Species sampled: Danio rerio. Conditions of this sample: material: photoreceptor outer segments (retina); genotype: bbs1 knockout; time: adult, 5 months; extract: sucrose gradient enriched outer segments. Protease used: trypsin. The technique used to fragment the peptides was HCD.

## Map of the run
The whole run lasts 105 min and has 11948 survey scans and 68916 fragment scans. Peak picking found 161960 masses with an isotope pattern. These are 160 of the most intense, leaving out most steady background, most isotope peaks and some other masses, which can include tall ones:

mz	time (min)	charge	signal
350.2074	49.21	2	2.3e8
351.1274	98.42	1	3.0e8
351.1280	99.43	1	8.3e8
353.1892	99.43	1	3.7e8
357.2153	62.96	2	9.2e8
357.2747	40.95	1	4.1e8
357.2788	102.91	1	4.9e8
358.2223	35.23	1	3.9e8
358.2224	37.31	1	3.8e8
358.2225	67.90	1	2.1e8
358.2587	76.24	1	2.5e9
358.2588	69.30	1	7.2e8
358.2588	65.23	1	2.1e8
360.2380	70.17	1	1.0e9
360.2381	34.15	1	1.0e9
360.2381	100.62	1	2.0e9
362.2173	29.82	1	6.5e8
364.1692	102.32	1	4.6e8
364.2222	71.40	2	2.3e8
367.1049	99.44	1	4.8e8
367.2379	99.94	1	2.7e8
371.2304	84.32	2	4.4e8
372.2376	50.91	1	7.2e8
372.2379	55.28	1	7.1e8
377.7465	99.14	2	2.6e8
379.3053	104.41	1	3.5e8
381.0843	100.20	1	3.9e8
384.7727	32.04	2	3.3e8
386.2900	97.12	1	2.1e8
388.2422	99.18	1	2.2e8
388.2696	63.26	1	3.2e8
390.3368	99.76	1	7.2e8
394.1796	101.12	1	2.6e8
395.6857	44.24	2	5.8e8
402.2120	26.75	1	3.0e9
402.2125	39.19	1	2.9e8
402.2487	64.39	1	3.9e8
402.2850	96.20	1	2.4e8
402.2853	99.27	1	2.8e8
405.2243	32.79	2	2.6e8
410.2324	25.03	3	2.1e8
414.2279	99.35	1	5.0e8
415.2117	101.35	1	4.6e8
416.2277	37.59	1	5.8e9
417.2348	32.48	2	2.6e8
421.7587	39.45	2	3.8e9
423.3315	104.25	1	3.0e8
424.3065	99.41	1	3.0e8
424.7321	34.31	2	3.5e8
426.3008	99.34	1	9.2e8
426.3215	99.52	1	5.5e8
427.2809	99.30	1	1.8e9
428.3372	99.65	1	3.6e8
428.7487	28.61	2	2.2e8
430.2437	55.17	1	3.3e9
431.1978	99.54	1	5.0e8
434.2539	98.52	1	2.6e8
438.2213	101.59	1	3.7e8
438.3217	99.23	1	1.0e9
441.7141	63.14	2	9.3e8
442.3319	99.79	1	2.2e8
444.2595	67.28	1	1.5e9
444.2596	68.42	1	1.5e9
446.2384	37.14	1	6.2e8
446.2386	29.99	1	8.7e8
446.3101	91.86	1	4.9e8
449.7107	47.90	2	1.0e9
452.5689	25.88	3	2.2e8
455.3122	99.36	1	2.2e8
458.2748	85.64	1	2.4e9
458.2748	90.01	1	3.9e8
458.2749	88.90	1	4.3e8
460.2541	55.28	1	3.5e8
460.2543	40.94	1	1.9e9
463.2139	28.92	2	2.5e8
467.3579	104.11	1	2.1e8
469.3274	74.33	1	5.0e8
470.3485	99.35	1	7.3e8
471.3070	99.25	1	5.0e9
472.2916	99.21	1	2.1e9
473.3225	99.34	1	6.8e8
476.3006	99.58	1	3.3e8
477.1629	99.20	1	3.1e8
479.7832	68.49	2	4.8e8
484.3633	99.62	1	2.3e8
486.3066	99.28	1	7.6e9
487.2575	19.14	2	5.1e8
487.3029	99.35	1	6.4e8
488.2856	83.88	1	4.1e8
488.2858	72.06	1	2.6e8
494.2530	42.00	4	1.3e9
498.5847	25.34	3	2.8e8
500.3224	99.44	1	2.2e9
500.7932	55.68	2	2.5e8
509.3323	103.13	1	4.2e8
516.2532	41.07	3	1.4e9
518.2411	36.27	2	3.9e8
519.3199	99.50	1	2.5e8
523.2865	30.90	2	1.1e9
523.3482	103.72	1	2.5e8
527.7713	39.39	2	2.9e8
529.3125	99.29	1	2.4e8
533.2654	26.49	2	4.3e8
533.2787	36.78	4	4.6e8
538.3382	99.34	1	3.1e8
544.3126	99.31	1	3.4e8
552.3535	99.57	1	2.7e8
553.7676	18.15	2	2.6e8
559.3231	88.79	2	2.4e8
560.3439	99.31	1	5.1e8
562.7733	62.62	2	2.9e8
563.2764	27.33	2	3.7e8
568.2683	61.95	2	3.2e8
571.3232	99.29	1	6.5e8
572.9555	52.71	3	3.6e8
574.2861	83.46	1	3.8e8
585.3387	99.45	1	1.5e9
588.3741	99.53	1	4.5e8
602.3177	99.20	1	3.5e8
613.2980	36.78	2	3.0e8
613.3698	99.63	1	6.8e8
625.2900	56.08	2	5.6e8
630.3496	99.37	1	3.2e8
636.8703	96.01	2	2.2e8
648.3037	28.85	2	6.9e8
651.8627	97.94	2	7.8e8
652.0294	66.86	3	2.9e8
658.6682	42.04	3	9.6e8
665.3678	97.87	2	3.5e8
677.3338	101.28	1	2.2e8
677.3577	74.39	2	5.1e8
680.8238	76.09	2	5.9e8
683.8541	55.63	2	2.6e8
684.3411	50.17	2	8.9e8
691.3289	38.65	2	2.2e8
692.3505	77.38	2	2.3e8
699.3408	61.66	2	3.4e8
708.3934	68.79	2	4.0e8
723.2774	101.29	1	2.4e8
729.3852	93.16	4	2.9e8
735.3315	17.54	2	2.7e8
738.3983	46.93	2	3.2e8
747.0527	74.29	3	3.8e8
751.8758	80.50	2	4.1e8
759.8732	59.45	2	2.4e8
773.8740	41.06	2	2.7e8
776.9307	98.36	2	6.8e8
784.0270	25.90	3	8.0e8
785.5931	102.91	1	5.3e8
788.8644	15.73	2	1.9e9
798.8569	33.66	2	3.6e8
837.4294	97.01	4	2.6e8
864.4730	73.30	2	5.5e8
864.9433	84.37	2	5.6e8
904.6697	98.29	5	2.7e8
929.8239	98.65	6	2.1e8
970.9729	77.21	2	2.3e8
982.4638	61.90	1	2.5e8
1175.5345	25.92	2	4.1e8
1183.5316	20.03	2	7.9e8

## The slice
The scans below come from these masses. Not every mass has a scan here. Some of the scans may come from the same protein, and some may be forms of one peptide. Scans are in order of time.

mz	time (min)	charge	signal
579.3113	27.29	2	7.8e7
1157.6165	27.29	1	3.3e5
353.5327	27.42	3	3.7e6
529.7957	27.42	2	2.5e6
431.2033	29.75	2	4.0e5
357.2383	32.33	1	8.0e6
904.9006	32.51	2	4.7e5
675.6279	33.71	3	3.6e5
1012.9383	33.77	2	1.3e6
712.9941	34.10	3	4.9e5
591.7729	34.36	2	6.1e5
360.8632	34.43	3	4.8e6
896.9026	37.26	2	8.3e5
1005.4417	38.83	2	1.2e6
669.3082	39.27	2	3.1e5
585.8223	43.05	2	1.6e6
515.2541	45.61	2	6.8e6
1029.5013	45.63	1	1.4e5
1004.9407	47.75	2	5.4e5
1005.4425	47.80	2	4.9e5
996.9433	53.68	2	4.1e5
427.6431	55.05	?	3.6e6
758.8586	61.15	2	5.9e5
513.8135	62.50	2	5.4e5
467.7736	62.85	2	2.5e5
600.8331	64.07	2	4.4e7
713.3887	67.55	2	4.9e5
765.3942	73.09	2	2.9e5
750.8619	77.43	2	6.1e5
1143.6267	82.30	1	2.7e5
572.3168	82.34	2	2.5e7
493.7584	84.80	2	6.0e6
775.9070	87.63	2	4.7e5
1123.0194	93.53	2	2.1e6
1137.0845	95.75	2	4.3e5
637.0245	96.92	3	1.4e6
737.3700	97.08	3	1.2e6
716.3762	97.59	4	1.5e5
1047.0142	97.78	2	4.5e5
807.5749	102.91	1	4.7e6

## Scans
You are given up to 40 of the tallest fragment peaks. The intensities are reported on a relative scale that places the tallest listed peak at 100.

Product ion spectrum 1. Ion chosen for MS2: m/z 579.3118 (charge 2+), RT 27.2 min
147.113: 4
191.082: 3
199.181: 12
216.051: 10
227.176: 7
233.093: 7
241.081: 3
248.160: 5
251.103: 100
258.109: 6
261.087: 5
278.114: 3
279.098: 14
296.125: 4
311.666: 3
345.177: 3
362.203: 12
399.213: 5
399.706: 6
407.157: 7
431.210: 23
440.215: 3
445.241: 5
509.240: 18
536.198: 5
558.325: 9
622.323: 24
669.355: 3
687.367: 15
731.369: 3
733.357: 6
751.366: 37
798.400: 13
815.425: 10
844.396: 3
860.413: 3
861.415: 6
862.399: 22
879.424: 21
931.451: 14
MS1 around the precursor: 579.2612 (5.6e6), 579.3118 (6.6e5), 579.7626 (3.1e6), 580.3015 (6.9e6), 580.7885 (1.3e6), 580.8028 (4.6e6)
Proposed sequence: LLAEQEAAQGK
Certainty: 90%
Source protein: Cyclic nucleotide-gated channel alpha-1 (cnga1b, A0ACD6B5U3)
Labelled peaks: {"y(1)": 147.11, "y(7)": 731.37, "y(8)": 860.41, "y(9)": 931.45, "b(2)": 227.18, "a(2)": 199.18}
Further peaks fit a co-eluting peptide: DYQELM(+15.99)NTK (2+), giving y(2) 248.16, b(2) 279.10, y(3) 362.20, b(3) 407.16, y(4) 509.24, b(4) 536.20, y(5) 622.32, y(6) 751.37, y(7) 879.42

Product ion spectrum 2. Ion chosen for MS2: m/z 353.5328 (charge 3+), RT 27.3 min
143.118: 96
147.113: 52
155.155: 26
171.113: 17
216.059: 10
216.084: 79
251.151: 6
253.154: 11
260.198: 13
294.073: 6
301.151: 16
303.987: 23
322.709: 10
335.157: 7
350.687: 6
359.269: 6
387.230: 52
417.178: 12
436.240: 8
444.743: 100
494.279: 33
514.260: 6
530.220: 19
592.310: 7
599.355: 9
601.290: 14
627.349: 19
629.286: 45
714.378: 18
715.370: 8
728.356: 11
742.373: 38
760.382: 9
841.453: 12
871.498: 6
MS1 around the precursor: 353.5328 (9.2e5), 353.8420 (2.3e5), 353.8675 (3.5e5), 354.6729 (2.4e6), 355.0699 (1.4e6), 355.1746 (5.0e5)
Proposed sequence: AVDEREVLK
Certainty: 99%
Source protein: Cyclic nucleotide-gated channel alpha-1 (cnga1b, A0ACD6B5U3)
Labelled peaks: {"y(1)": 147.11, "y(2)": 260.20, "y(3)": 359.27, "y(5)(2+)": 322.71, "y(6)(2+)": 387.23, "y(7)(2+)": 444.74, "y(8)(2+)": 494.28, "b(2)": 171.11, "a(2)": 143.12, "int(EREV)": 514.26, "int(DERE)": 530.22}

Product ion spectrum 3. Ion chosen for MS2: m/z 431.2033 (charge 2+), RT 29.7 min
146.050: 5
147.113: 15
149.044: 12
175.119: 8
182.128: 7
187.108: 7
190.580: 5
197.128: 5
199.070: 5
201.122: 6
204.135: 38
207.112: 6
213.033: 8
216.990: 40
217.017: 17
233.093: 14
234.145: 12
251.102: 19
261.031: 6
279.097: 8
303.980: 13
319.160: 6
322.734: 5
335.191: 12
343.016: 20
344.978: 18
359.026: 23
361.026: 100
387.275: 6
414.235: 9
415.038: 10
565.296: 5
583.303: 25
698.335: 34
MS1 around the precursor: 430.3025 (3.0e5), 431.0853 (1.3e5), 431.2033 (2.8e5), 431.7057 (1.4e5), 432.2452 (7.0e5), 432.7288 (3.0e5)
Proposed sequence: YDFTTSK
Certainty: 98%
Source protein: Very-long-chain enoyl-CoA reductase (tecrb, Q7T390)
Labelled peaks: {"y(1)": 147.11, "y(2)": 234.15, "y(3)": 335.19, "y(5)": 583.30, "y(6)": 698.34, "b(2)": 279.10, "y(5)-18": 565.30, "a(2)": 251.10}

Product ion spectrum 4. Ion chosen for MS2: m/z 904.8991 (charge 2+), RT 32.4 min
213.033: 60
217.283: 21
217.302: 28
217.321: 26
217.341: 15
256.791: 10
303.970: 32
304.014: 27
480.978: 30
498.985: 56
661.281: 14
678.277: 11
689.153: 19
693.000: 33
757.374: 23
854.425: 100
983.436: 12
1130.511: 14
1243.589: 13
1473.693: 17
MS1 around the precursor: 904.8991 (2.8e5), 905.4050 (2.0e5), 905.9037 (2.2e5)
Proposed sequence: M(+15.99)TSETLM(+15.99)EPPPETADK
Certainty: 90%
Source protein: Cyclic nucleotide-gated channel alpha-1 (cnga1b, A0ACD6B5U3)
Labelled peaks: {"y(7)": 757.37, "y(8)": 854.43, "y(10)": 1130.51, "y(11)": 1243.59, "y(13)": 1473.69, "b(6)-18": 661.28}

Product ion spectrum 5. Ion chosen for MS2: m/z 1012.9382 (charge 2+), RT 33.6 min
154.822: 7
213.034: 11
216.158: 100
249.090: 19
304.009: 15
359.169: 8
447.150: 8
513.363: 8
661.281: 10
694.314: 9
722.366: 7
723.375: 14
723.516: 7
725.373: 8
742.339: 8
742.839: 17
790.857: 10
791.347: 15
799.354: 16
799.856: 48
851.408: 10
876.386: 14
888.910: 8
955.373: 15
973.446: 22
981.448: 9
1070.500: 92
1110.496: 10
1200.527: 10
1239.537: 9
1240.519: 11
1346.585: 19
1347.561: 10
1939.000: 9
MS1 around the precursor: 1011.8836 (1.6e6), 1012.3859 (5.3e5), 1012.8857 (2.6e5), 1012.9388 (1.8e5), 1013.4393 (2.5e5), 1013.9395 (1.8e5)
Relative to scan 4, this peptide measures about 216.08 Da heavier. Moved by the same mass: that scan's y(7) to 973.45 (y(9) here), y(8) to 1070.50 (y(10) here), y(10) to 1346.59 (y(12) here).
Proposed sequence: M(+15.99)TSETLM(+15.99)EPPPETADKTD
Certainty: 90%
Source protein: Cyclic nucleotide-gated channel alpha-1 (cnga1b, A0ACD6B5U3)
Labelled peaks: {"y(8)": 876.39, "y(9)": 973.45, "y(10)": 1070.50, "y(12)": 1346.59, "b(2)": 249.09, "b(8)": 955.37, "b(4)-18": 447.15, "b(6)-18": 661.28}

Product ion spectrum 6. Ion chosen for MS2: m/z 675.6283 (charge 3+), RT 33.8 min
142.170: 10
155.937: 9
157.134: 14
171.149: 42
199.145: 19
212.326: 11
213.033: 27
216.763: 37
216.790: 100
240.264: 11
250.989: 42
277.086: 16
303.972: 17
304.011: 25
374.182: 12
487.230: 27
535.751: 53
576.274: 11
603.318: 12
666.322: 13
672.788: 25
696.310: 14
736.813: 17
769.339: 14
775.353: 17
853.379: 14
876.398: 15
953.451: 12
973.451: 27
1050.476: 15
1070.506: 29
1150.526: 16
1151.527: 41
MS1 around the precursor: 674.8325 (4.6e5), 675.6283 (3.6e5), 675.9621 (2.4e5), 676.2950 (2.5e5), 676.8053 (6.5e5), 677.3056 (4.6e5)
The same neutral mass as scan 5, in a different charge state and at about the same time. Recurring here: scan 5's y(8), y(9) and y(10).
Proposed sequence: M(+15.99)TSETLM(+15.99)EPPPETADKTD
Certainty: 60%
Source protein: Cyclic nucleotide-gated channel alpha-1 (cnga1b, A0ACD6B5U3), if the peptide is right
Labelled peaks: {"y(8)": 876.40, "y(9)": 973.45, "y(9)(2+)": 487.23, "y(10)": 1070.51, "y(10)(2+)": 535.75}

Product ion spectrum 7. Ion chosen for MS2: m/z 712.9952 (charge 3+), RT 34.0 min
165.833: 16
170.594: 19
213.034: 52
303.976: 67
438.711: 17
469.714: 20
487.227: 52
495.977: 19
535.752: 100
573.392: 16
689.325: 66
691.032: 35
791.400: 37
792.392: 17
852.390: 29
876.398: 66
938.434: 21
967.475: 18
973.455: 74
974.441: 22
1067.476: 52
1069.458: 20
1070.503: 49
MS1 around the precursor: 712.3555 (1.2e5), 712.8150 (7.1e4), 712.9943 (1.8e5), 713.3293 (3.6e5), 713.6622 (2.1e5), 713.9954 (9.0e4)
Against scan 5, the neutral mass is about 112.10 Da heavier. Recurring here: scan 5's y(8), y(9) and y(10). Shifted by that mass: scan 5's b(8) to 1067.48 (b(9) here).
Proposed sequence: KMTSETLM(+15.99)EPPPETADKTD
Certainty: 85%
Source protein: Cyclic nucleotide-gated channel alpha-1 (cnga1b, A0ACD6B5U3)
Labelled peaks: {"y(8)": 876.40, "y(9)": 973.46, "y(9)(2+)": 487.23, "y(10)": 1070.50, "y(10)(2+)": 535.75, "b(7)": 791.40, "b(8)": 938.43, "b(8)(2+)": 469.71, "b(9)": 1067.48}

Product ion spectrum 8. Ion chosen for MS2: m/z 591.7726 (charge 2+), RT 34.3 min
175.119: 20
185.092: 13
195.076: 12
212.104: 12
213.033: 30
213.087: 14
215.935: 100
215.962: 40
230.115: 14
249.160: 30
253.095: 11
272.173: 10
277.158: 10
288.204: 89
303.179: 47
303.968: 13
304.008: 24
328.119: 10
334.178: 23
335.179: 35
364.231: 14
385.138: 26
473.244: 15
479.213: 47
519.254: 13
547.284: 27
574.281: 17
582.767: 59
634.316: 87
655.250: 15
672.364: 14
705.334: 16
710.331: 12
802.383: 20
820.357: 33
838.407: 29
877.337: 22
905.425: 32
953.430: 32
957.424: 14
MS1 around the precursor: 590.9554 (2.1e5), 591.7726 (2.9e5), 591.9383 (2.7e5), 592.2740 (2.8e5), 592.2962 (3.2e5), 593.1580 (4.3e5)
Proposed sequence: QTDGFSGSDLR
Certainty: 99%
Source protein: Outer mitochondrial transmembrane helix translocase (atad1b, Q503W7)
Labelled peaks: {"y(1)": 175.12, "y(2)": 288.20, "y(5)": 547.28, "y(6)": 634.32, "y(8)": 838.41, "y(9)": 953.43, "b(2)": 230.12, "b(2)-18": 212.10, "b(2)-17": 213.09, "b(4)-17": 385.14, "b(9)-18": 877.34, "prec-18(2+)": 582.77}

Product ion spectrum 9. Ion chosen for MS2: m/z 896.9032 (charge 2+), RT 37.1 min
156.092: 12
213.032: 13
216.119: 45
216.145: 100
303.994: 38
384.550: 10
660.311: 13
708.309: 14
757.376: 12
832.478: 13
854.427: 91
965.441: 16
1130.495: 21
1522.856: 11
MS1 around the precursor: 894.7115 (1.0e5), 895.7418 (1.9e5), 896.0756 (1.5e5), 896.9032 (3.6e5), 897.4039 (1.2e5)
Relative to scan 4, this peptide measures about 15.99 Da lighter. Recurring here: that scan's y(7), y(8) and y(10).
Proposed sequence: MTSETLM(+15.99)EPPPETADK
Certainty: 85%
Source protein: Cyclic nucleotide-gated channel alpha-1 (cnga1b, A0ACD6B5U3)
Labelled peaks: {"y(6)": 660.31, "y(7)": 757.38, "y(8)": 854.43, "y(10)": 1130.50, "y(9)-18": 965.44}

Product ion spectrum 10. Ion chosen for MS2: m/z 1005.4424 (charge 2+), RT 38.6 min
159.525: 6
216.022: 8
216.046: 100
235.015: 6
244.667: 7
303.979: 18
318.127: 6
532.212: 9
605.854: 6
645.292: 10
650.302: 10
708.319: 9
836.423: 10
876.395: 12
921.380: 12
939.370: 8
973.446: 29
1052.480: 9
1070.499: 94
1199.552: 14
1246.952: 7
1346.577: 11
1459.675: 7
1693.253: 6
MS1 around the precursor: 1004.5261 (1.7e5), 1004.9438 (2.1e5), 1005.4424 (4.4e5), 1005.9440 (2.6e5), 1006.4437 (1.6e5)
Proposed sequence: MTSETLM(+15.99)EPPPETADKTD isolated at M+1
Certainty: 90%
Source protein: Cyclic nucleotide-gated channel alpha-1 (cnga1b, A0ACD6B5U3)
Labelled peaks: {"y(6)": 650.30, "y(8)": 876.40, "y(9)": 973.45, "y(10)": 1070.50, "y(11)": 1199.55, "y(12)": 1346.58, "y(13)": 1459.68, "b(8)": 939.37, "y(10)-18": 1052.48, "b(5)-18": 532.21, "b(6)-18": 645.29, "b(8)-18": 921.38, "int(TSE)": 318.13}

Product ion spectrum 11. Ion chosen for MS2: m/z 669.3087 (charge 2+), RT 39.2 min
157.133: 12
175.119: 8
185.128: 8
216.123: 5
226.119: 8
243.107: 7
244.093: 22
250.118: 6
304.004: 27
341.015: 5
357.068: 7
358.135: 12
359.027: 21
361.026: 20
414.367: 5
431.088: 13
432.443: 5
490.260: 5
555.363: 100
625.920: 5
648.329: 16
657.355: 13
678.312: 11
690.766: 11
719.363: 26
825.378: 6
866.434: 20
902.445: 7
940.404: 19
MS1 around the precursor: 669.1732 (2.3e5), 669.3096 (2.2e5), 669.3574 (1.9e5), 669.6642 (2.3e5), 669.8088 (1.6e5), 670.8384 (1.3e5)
Proposed sequence: DNNQFASASLDR
Certainty: 90%
Source protein: Coatomer subunit beta' (copb2, Q6JWU7)
Labelled peaks: {"y(1)": 175.12, "y(4)": 490.26, "y(6)": 648.33, "y(7)": 719.36, "y(8)": 866.43}

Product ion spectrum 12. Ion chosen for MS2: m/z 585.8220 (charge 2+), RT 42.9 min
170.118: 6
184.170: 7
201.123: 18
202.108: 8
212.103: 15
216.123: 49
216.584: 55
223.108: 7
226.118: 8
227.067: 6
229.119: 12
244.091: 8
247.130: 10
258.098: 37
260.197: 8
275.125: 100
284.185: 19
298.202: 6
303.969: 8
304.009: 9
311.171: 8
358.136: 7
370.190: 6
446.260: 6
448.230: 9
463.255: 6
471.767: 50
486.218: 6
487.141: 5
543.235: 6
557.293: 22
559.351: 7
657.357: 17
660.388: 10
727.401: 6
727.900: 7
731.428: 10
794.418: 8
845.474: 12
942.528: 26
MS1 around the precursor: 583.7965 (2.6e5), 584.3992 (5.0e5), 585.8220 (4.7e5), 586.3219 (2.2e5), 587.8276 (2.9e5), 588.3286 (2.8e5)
Proposed sequence: VEPNATIGEIK
Certainty: 99%
Source protein: Very-long-chain enoyl-CoA reductase (tecrb, Q7T390)
Labelled peaks: {"y(2)": 260.20, "y(4)": 446.26, "y(5)": 559.35, "y(6)": 660.39, "y(7)": 731.43, "y(8)": 845.47, "y(9)": 942.53, "y(9)(2+)": 471.77, "b(2)": 229.12, "y(9)-17(2+)": 463.26, "a(2)": 201.12}

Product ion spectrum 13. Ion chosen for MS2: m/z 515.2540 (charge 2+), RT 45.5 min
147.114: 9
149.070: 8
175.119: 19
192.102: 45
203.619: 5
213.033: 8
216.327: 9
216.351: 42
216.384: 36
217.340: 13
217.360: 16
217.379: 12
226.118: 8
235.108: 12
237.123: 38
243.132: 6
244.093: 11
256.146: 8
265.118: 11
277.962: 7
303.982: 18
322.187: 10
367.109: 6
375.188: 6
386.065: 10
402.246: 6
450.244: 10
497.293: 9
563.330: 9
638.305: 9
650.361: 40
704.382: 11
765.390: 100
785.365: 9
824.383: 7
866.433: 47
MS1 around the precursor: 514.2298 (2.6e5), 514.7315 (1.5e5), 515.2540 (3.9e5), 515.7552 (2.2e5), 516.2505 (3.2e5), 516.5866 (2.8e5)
Proposed sequence: YTDSLQFR
Certainty: 99%
Source protein: Cyclic nucleotide-gated channel alpha-1 (cnga1b, A0ACD6B5U3)
Labelled peaks: {"y(1)": 175.12, "y(2)": 322.19, "y(3)": 450.24, "y(4)": 563.33, "y(5)": 650.36, "y(6)": 765.39, "y(7)": 866.43, "b(2)": 265.12, "a(2)": 237.12}

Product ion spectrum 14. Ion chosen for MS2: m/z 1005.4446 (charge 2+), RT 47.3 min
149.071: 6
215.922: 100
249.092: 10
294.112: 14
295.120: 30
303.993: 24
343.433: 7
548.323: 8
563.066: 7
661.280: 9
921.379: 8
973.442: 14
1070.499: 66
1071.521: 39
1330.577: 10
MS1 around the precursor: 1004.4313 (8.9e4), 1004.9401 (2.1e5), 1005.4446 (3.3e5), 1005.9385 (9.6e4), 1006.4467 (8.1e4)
Proposed sequence: M(+15.99)TSETLMEPPPETADKTD isolated at M+1
Certainty: 60%
Source protein: Cyclic nucleotide-gated channel alpha-1 (cnga1b, A0ACD6B5U3), if the peptide is right
Labelled peaks: {"y(9)": 973.44, "y(10)": 1070.50, "y(12)": 1330.58, "b(2)": 249.09, "b(6)-18": 661.28, "b(8)-18": 921.38}

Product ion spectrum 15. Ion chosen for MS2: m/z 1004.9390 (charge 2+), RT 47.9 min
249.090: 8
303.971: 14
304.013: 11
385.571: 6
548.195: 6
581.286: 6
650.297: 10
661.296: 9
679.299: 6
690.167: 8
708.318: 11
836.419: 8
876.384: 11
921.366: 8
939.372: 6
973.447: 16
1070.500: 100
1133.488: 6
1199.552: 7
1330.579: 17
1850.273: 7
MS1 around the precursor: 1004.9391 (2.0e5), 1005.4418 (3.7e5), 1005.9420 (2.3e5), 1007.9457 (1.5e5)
Compared with scan 5, the neutral mass is about 16.00 Da lighter. Shared peaks include scan 5's b(2), y(8), y(9) and y(10). Shifted by that mass: that scan's b(8) to 939.37, y(12) to 1330.58.
Proposed sequence: M(+15.99)TSETLMEPPPETADKTD
Certainty: 90%
Source protein: Cyclic nucleotide-gated channel alpha-1 (cnga1b, A0ACD6B5U3)
Labelled peaks: {"y(6)": 650.30, "y(8)": 876.38, "y(9)": 973.45, "y(10)": 1070.50, "y(11)": 1199.55, "y(12)": 1330.58, "b(2)": 249.09, "b(6)": 679.30, "b(8)": 939.37, "b(10)": 1133.49, "b(5)-18": 548.20, "b(6)-18": 661.30, "b(8)-18": 921.37}

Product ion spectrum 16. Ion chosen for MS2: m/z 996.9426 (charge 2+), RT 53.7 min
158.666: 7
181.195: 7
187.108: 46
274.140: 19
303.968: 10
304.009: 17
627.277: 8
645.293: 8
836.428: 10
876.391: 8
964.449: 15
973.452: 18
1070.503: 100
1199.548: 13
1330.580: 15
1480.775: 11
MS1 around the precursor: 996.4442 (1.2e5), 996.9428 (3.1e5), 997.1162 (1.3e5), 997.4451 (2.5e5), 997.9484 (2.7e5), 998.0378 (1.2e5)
Relative to scan 15, this peptide measures about 15.99 Da lighter. Recurring here: that scan's y(8), y(9), y(10), y(11) and y(12).
Proposed sequence: MTSETLMEPPPETADKTD
Certainty: 90%
Source protein: Cyclic nucleotide-gated channel alpha-1 (cnga1b, A0ACD6B5U3)
Labelled peaks: {"y(8)": 876.39, "y(9)": 973.45, "y(10)": 1070.50, "y(11)": 1199.55, "y(12)": 1330.58, "b(6)-18": 645.29}

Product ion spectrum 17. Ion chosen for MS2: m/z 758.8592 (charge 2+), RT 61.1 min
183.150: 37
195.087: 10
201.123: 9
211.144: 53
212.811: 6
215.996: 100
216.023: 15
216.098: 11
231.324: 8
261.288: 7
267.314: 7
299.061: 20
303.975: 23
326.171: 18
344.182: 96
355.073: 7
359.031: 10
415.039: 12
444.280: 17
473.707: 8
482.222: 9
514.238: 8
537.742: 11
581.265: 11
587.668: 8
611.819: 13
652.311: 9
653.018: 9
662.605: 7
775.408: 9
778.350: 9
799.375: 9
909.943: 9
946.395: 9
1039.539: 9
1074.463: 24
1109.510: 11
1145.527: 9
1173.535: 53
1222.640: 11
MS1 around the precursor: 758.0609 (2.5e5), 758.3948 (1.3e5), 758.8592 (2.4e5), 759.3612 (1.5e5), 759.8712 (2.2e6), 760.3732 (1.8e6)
Proposed sequence: SAGVHEAFM(+15.99)QVPLD
Certainty: 99%
Source protein: Outer mitochondrial transmembrane helix translocase (atad1b, Q503W7)
Labelled peaks: {"y(3)": 344.18, "b(3)": 216.10, "b(6)": 581.27, "b(7)": 652.31, "b(8)": 799.38, "b(9)": 946.40, "b(9)(2+)": 473.71, "b(10)": 1074.46, "b(10)(2+)": 537.74, "b(11)": 1173.54, "y(3)-18": 326.17}

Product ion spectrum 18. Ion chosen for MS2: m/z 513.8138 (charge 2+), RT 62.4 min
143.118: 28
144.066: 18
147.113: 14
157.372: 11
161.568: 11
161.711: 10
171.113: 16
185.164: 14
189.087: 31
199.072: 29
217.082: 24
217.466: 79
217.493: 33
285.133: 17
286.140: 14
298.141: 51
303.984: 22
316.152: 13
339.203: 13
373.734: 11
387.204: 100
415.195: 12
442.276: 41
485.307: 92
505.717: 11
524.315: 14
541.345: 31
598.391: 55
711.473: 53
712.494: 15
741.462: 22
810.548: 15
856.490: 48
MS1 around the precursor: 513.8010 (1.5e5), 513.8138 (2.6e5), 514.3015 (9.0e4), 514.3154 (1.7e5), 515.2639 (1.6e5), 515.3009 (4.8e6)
Proposed sequence: DTVILPIQK
Certainty: 99%
Source protein: Outer mitochondrial transmembrane helix translocase (atad1b, Q503W7)
Labelled peaks: {"y(1)": 147.11, "y(4)": 485.31, "y(5)": 598.39, "y(6)": 711.47, "y(7)": 810.55, "b(2)": 217.08, "b(3)": 316.15, "b(2)-18": 199.07, "b(3)-18": 298.14, "a(2)": 189.09, "int(PIQ)": 339.20}
Further peaks fit a co-eluting peptide: AVDSLVPIGR (2+), giving b(2) 171.11, b(3) 286.14, y(4) 442.28, y(5) 541.35, y(7) 741.46, y(8) 856.49

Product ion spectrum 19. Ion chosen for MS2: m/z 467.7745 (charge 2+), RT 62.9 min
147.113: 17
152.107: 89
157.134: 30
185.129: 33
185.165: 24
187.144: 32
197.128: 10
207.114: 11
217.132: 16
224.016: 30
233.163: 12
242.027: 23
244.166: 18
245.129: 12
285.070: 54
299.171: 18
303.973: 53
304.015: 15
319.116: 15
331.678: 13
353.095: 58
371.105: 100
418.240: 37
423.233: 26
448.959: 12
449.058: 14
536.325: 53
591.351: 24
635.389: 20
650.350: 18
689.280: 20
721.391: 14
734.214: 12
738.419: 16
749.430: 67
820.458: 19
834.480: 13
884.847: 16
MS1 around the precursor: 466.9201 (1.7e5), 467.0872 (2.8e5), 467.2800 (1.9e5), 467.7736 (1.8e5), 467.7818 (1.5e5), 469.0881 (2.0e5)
Proposed sequence: VPFIYAPK
Certainty: 85%
Source protein: Very-long-chain enoyl-CoA reductase (tecrb, Q7T390)
Labelled peaks: {"y(1)": 147.11, "y(2)": 244.17, "y(5)": 591.35, "y(6)": 738.42, "y(7)(2+)": 418.24, "b(2)": 197.13, "y(6)-17": 721.39}

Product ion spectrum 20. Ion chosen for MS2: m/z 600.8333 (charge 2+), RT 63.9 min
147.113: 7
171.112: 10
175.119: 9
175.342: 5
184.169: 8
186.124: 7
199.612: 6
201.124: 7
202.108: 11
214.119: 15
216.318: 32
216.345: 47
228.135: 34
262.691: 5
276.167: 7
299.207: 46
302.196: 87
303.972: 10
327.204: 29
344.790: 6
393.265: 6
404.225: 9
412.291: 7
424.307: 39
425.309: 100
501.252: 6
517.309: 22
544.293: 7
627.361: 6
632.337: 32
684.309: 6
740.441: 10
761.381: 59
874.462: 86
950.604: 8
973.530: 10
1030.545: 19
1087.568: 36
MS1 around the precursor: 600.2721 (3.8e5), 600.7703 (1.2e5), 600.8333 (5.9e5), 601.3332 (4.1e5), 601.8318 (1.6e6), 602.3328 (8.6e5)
Proposed sequence: IGGVLEDLQTR
Certainty: 99%
Source protein: Cyclic nucleotide-gated channel alpha-1 (cnga1b, A0ACD6B5U3)
Labelled peaks: {"y(1)": 175.12, "y(2)": 276.17, "y(3)": 404.23, "y(4)": 517.31, "y(5)": 632.34, "y(6)": 761.38, "y(7)": 874.46, "y(8)": 973.53, "y(9)": 1030.55, "y(10)": 1087.57, "y(10)(2+)": 544.29, "b(2)": 171.11, "b(3)": 228.14, "b(4)": 327.20, "a(4)": 299.21, "int(GGV)": 214.12}

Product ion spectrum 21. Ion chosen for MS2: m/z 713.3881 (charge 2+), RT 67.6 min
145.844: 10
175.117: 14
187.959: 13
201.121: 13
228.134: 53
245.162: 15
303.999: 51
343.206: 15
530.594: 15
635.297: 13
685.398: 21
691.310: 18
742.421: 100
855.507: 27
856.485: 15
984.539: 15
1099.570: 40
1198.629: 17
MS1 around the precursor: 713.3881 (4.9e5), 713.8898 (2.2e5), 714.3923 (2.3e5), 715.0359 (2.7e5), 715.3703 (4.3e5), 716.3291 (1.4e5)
Proposed sequence: INVDEIGPQTLAR
Certainty: 99%
Source protein: Hemoglobin, beta adult 2 (hbba2, Q6ZM12) (or a close relative)
Labelled peaks: {"y(1)": 175.12, "y(6)": 685.40, "y(6)(2+)": 343.21, "y(7)": 742.42, "y(8)": 855.51, "y(9)": 984.54, "y(10)": 1099.57, "y(11)": 1198.63, "b(2)": 228.13}

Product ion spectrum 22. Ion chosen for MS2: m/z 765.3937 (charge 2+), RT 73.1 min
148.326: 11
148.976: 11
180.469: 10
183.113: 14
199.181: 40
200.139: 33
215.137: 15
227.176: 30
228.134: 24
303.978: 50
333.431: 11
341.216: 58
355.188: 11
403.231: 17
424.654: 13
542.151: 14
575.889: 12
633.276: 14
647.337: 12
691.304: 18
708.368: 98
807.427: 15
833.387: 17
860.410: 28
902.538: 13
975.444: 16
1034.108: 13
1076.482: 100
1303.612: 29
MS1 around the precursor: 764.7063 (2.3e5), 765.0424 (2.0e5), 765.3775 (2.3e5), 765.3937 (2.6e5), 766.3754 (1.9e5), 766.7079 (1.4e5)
Proposed sequence: LLNITDNIDDVER
Certainty: 99%
Source protein: Acetylcholinesterase (ache, Q9DDE3)
Labelled peaks: {"y(3)": 403.23, "y(5)": 633.28, "y(7)": 860.41, "y(8)": 975.44, "y(9)": 1076.48, "y(11)": 1303.61, "b(2)": 227.18, "b(3)": 341.22, "a(2)": 199.18, "int(LN-28)": 200.14, "int(IT)": 215.14, "int(LN)": 228.13}

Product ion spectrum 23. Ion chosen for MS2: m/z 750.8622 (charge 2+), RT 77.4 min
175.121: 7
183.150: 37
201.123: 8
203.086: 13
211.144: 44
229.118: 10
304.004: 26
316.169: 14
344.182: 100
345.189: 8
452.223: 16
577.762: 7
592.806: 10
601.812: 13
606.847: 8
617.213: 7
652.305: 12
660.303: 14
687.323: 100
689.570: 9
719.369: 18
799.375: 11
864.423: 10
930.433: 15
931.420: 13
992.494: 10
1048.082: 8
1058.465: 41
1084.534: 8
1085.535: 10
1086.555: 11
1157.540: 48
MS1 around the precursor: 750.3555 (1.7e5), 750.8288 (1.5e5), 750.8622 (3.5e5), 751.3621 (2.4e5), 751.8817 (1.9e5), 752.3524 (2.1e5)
Compared with scan 17, the neutral mass is about 15.99 Da lighter. Recurring here: scan 17's b(7), b(8) and y(3). Moved by the same mass: that scan's b(10) to 1058.47, b(11) to 1157.54.
Proposed sequence: SAGVHEAFMQVPLD
Certainty: 90%
Source protein: Outer mitochondrial transmembrane helix translocase (atad1b, Q503W7)
Labelled peaks: {"y(3)": 344.18, "b(5)": 452.22, "b(7)": 652.31, "b(8)": 799.38, "b(10)": 1058.47, "b(11)": 1157.54, "y(2)-18": 229.12}

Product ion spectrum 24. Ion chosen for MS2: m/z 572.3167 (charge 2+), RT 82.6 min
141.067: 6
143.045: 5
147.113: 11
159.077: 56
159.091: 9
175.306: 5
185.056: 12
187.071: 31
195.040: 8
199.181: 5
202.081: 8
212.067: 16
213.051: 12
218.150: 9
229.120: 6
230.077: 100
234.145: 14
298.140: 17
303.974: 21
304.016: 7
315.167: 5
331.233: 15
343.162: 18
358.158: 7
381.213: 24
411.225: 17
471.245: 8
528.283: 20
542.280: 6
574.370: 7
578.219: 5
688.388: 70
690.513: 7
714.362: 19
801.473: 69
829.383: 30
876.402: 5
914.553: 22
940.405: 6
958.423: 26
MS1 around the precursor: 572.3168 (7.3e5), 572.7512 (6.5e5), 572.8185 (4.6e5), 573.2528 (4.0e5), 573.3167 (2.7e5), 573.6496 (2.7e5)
Proposed sequence: DNLLDLELAK
Certainty: 99%
Source protein: Cyclic nucleotide-gated channel alpha-1 (cnga1b, A0ACD6B5U3)
Labelled peaks: {"y(1)": 147.11, "y(2)": 218.15, "y(3)": 331.23, "y(6)": 688.39, "y(7)": 801.47, "y(8)": 914.55, "b(2)": 230.08, "b(3)": 343.16, "b(2)-18": 212.07, "b(2)-17": 213.05, "a(2)": 202.08, "a(3)": 315.17, "int(LD)": 229.12, "int(DLE)": 358.16, "int(LDLE)": 471.25}

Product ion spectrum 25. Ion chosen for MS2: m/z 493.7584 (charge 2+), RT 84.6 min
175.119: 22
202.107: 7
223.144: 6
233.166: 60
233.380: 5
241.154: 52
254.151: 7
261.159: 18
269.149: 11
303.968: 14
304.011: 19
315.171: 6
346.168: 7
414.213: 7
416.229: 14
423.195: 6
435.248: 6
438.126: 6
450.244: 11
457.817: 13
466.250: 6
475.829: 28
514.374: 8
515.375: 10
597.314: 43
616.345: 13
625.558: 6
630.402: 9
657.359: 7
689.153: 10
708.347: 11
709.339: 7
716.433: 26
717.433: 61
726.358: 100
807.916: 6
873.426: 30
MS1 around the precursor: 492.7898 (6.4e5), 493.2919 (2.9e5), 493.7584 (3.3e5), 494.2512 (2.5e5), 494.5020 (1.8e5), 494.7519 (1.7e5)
Proposed sequence: LFEFFQR
Certainty: 99%
Source protein: Cyclic nucleotide-gated channel alpha-1 (cnga1b, A0ACD6B5U3)
Labelled peaks: {"y(1)": 175.12, "y(3)": 450.24, "y(4)": 597.31, "y(5)": 726.36, "y(6)": 873.43, "b(2)": 261.16, "y(5)-18": 708.35, "a(2)": 233.17}

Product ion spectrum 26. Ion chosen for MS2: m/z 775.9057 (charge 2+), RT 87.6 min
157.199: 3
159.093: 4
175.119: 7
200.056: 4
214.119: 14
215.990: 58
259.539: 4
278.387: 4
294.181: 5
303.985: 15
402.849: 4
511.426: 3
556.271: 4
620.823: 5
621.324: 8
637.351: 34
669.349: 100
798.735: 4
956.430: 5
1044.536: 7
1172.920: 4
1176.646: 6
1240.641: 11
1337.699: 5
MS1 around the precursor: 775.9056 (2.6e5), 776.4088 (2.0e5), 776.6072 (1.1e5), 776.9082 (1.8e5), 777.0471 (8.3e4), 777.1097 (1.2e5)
Proposed sequence: VNPPVFDM(+15.99)ALYLR
Certainty: 90%
Source protein: Profilin (pfn1, E7F0A1)
Labelled peaks: {"y(1)": 175.12, "y(8)": 1044.54, "y(10)": 1240.64, "y(10)(2+)": 620.82, "y(11)": 1337.70, "y(11)(2+)": 669.35, "b(2)": 214.12, "y(10)-64": 1176.65, "y(11)-64(2+)": 637.35, "int(PPV)": 294.18, "y(10)(2+) 13C": 621.32}

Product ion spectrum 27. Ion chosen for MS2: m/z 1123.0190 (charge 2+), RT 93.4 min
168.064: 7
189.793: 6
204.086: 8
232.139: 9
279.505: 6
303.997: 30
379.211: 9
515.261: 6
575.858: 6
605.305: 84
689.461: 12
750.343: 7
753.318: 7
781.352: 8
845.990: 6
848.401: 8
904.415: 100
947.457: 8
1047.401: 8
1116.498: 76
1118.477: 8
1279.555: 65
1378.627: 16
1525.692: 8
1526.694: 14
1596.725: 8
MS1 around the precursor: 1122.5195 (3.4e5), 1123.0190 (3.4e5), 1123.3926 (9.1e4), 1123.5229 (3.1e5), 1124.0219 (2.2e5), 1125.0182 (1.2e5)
Proposed sequence: AIGFGSDAFVYPDPSDPEFGR isolated at M+1
Certainty: 90%
Source protein: Cyclic nucleotide-gated channel alpha-1 (cnga1b, A0ACD6B5U3)
Labelled peaks: {"y(2)": 232.14, "y(3)": 379.21, "y(5)": 605.31, "y(8)": 904.42, "y(10)": 1116.50, "y(11)": 1279.56, "y(12)": 1378.63, "y(13)": 1525.69, "y(14)": 1596.73, "b(6)-18": 515.26, "b(9)-18": 848.40, "b(10)-18": 947.46, "y(13) 13C": 1526.69}

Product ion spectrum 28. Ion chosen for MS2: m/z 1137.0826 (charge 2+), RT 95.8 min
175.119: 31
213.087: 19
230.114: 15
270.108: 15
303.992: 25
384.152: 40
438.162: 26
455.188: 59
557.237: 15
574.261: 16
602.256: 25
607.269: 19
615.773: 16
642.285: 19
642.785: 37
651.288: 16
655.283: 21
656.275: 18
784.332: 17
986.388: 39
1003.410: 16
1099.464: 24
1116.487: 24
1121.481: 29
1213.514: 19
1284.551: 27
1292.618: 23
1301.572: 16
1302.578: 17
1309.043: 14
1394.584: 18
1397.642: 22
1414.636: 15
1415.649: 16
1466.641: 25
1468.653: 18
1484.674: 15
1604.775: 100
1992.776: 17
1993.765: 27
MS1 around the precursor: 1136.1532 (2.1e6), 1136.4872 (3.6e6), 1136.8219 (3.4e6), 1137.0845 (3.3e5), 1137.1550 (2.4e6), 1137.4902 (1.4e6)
Proposed sequence: AILQSGVPNTPWATVTFDEAR
Certainty: 35%
Source protein: Acetylcholinesterase (ache, Q9DDE3), if the peptide is right
Labelled peaks: {"y(1)": 175.12, "y(11)": 1292.62, "y(14)": 1604.78}

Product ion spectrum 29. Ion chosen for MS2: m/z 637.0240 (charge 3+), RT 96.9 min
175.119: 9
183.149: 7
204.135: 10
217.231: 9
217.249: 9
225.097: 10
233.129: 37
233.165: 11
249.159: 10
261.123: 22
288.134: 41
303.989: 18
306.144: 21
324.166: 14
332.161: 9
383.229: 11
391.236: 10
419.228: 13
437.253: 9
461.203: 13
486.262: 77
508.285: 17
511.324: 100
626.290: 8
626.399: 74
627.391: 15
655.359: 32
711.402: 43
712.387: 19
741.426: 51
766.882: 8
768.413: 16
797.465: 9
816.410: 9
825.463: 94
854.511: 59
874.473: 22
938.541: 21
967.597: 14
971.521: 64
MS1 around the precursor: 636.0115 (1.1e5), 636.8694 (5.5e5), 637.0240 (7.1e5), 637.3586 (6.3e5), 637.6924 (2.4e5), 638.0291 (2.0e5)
Proposed sequence: SHVIAFLGIPYAEPPIGK
Certainty: 99%
Source protein: Acetylcholinesterase (ache, Q9DDE3)
Labelled peaks: {"y(2)": 204.14, "y(5)": 511.32, "y(7)": 711.40, "y(8)": 874.47, "y(9)": 971.52, "y(9)(2+)": 486.26, "b(2)": 225.10, "b(3)": 324.17, "b(4)": 437.25, "b(5)": 508.29, "b(6)": 655.36, "b(8)": 825.46, "b(9)": 938.54, "a(8)": 797.47, "int(PY-28)": 233.13, "int(PY)": 261.12, "int(PYA)": 332.16, "int(PYAE)": 461.20}
Further peaks fit a co-eluting peptide: AFSLLEPLGGIR (2+), giving y(1) 175.12, b(3) 306.14, b(4) 419.23, y(7) 741.43, y(8) 854.51, y(9) 967.60

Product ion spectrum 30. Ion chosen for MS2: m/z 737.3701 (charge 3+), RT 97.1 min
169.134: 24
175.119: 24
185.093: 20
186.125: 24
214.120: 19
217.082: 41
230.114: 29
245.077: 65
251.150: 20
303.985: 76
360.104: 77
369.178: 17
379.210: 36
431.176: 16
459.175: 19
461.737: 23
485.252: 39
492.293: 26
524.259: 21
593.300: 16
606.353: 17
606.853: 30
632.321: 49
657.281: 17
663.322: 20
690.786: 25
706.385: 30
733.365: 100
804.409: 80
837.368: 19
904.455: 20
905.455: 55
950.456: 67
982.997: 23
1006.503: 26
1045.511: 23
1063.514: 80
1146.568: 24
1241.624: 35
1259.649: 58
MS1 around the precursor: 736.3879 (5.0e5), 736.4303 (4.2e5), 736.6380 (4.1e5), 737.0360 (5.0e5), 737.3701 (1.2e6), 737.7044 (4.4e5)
Proposed sequence: DEDVLQHLPVGTTATFYFR isolated at M+1
Certainty: 99%
Source protein: Very-long-chain enoyl-CoA reductase (tecrb, Q7T390)
Labelled peaks: {"y(1)": 175.12, "y(3)": 485.25, "y(4)": 632.32, "y(5)": 733.37, "y(6)": 804.41, "y(7)": 905.46, "y(8)": 1006.50, "y(9)": 1063.51, "y(11)": 1259.65, "y(17)(2+)": 983.00, "b(2)": 245.08, "b(3)": 360.10, "b(4)": 459.18, "b(7)": 837.37, "b(8)": 950.46, "b(9)(2+)": 524.26, "b(10)": 1146.57, "y(9)-18": 1045.51, "y(11)-18": 1241.62, "b(11)-18(2+)": 593.30, "a(2)": 217.08, "a(4)": 431.18, "int(HL)": 251.15, "int(LQH)": 379.21, "int(LQHL)": 492.29}

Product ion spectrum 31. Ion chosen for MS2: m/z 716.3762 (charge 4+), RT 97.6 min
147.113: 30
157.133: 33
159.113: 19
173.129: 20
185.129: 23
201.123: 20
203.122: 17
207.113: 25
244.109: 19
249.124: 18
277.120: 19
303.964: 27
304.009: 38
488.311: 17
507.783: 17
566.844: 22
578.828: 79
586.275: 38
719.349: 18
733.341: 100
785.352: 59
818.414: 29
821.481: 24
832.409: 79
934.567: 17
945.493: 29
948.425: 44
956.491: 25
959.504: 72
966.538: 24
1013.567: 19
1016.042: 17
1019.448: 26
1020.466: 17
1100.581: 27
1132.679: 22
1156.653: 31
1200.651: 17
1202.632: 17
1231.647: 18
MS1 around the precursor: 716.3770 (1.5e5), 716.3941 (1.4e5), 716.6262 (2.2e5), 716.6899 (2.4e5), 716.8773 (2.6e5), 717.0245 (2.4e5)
Proposed sequence: RWENFVLPENQHLVSPEALDLLDK
Certainty: 90%
Source protein: non-specific serine/threonine protein kinase (csnk2a2a, Q90457)
Labelled peaks: {"y(1)": 147.11, "y(4)": 488.31, "y(9)": 1013.57, "y(10)": 1100.58, "y(17)(2+)": 959.50, "y(18)(2+)": 1016.04, "b(4)": 586.28, "b(5)": 733.34, "b(6)": 832.41, "b(7)": 945.49, "int(PENQHL)": 719.35}

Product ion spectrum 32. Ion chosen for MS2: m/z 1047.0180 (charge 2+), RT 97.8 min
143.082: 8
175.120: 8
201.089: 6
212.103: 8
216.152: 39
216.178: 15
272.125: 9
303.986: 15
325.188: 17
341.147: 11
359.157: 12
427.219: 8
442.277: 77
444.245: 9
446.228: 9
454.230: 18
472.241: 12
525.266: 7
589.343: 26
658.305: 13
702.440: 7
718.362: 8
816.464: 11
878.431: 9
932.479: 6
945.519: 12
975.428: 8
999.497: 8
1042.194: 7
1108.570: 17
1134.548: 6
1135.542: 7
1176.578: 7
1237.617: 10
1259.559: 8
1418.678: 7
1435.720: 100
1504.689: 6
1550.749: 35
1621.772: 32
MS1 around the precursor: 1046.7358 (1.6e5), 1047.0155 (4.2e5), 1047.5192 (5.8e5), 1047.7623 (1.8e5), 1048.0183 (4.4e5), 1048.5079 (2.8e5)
Proposed sequence: AAESLADPTEYENLFPGLR
Certainty: 99%
Source protein: Coatomer subunit beta' (copb2, Q6JWU7)
Labelled peaks: {"y(1)": 175.12, "y(4)": 442.28, "y(5)": 589.34, "y(6)": 702.44, "y(7)": 816.46, "y(8)": 945.52, "y(9)": 1108.57, "y(10)": 1237.62, "y(12)": 1435.72, "y(12)(2+)": 718.36, "y(13)": 1550.75, "y(14)": 1621.77, "b(2)": 143.08, "b(3)": 272.13, "b(4)": 359.16, "b(5)": 472.24, "b(7)": 658.31, "b(14)": 1504.69, "y(12)-17": 1418.68, "b(4)-18": 341.15, "b(5)-18": 454.23, "b(6)-18": 525.27, "b(12)-18": 1259.56, "a(5)": 444.25, "int(AE)": 201.09}

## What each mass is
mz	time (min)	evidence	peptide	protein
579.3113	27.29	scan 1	LLAEQEAAQGK	cnga1b
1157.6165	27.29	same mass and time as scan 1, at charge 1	LLAEQEAAQGK	cnga1b
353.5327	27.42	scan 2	AVDEREVLK	cnga1b
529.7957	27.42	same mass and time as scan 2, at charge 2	AVDEREVLK	cnga1b
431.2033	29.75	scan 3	YDFTTSK	tecrb
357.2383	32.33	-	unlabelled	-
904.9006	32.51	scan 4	M(+15.99)TSETLM(+15.99)EPPPETADK	cnga1b
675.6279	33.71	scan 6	M(+15.99)TSETLM(+15.99)EPPPETADKTD (uncertain)	cnga1b, if the peptide is right
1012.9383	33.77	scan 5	M(+15.99)TSETLM(+15.99)EPPPETADKTD	cnga1b
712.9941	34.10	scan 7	KMTSETLM(+15.99)EPPPETADKTD	cnga1b
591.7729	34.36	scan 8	QTDGFSGSDLR	atad1b
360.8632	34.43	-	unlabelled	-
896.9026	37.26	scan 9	MTSETLM(+15.99)EPPPETADK	cnga1b
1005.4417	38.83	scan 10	MTSETLM(+15.99)EPPPETADKTD isolated at M+1	cnga1b
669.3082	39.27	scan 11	DNNQFASASLDR	copb2
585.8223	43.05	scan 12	VEPNATIGEIK	tecrb
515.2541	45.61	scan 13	YTDSLQFR	cnga1b
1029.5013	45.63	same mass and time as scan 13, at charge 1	YTDSLQFR	cnga1b
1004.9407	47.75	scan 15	M(+15.99)TSETLMEPPPETADKTD	cnga1b
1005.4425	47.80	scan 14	M(+15.99)TSETLMEPPPETADKTD isolated at M+1 (uncertain)	cnga1b, if the peptide is right
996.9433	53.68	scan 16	MTSETLMEPPPETADKTD	cnga1b
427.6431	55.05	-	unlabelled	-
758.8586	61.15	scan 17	SAGVHEAFM(+15.99)QVPLD	atad1b
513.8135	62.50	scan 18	DTVILPIQK	atad1b
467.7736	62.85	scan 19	VPFIYAPK	tecrb
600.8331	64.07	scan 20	IGGVLEDLQTR	cnga1b
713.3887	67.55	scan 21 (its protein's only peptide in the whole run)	INVDEIGPQTLAR	hbba2 (or a close relative) (rests on one peptide)
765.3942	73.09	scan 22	LLNITDNIDDVER	ache
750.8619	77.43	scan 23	SAGVHEAFMQVPLD	atad1b
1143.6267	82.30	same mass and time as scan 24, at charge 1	DNLLDLELAK	cnga1b
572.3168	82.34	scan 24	DNLLDLELAK	cnga1b
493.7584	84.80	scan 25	LFEFFQR	cnga1b
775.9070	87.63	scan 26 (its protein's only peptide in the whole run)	VNPPVFDM(+15.99)ALYLR	pfn1 (rests on one peptide)
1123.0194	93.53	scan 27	AIGFGSDAFVYPDPSDPEFGR isolated at M+1	cnga1b
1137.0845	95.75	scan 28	AILQSGVPNTPWATVTFDEAR (only a guess)	ache, if the peptide is right
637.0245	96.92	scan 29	SHVIAFLGIPYAEPPIGK	ache
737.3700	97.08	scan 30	DEDVLQHLPVGTTATFYFR isolated at M+1	tecrb
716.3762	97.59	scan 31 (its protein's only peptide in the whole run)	RWENFVLPENQHLVSPEALDLLDK	csnk2a2a (rests on one peptide)
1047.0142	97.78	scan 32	AAESLADPTEYENLFPGLR	copb2
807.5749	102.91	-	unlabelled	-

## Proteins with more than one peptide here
- Scans 1, 2, 4, 5, 7, 9, 10, 13, 15, 16, 20, 24, 25 and 27: 10 peptides of Cyclic nucleotide-gated channel alpha-1 (cnga1b, A0ACD6B5U3). These scans cover residues 196-203, 237-243, 280-300, 403-411, 562-571, 586-596, 600-610 and 621-639 of its 639 residues. Scans 6 and 14 may belong here too.
- Scans 3, 12, 19 and 30: 4 peptides of Very-long-chain enoyl-CoA reductase (tecrb, Q7T390). These scans cover residues 23-33, 61-79 and 109-123 of its 308 residues.
- Scans 8, 17, 18 and 23: 3 peptides of Outer mitochondrial transmembrane helix translocase (atad1b, Q503W7). These scans cover residues 109-117, 294-304 and 349-362 of its 362 residues.
- Scans 11 and 32: 2 peptides of Coatomer subunit beta' (copb2, Q6JWU7). These scans cover residues 154-165 and 784-802 of its 934 residues.
- Scans 22 and 29: 2 peptides of Acetylcholinesterase (ache, Q9DDE3). These scans cover residues 49-66 and 590-602 of its 634 residues. Scan 28 may belong here too.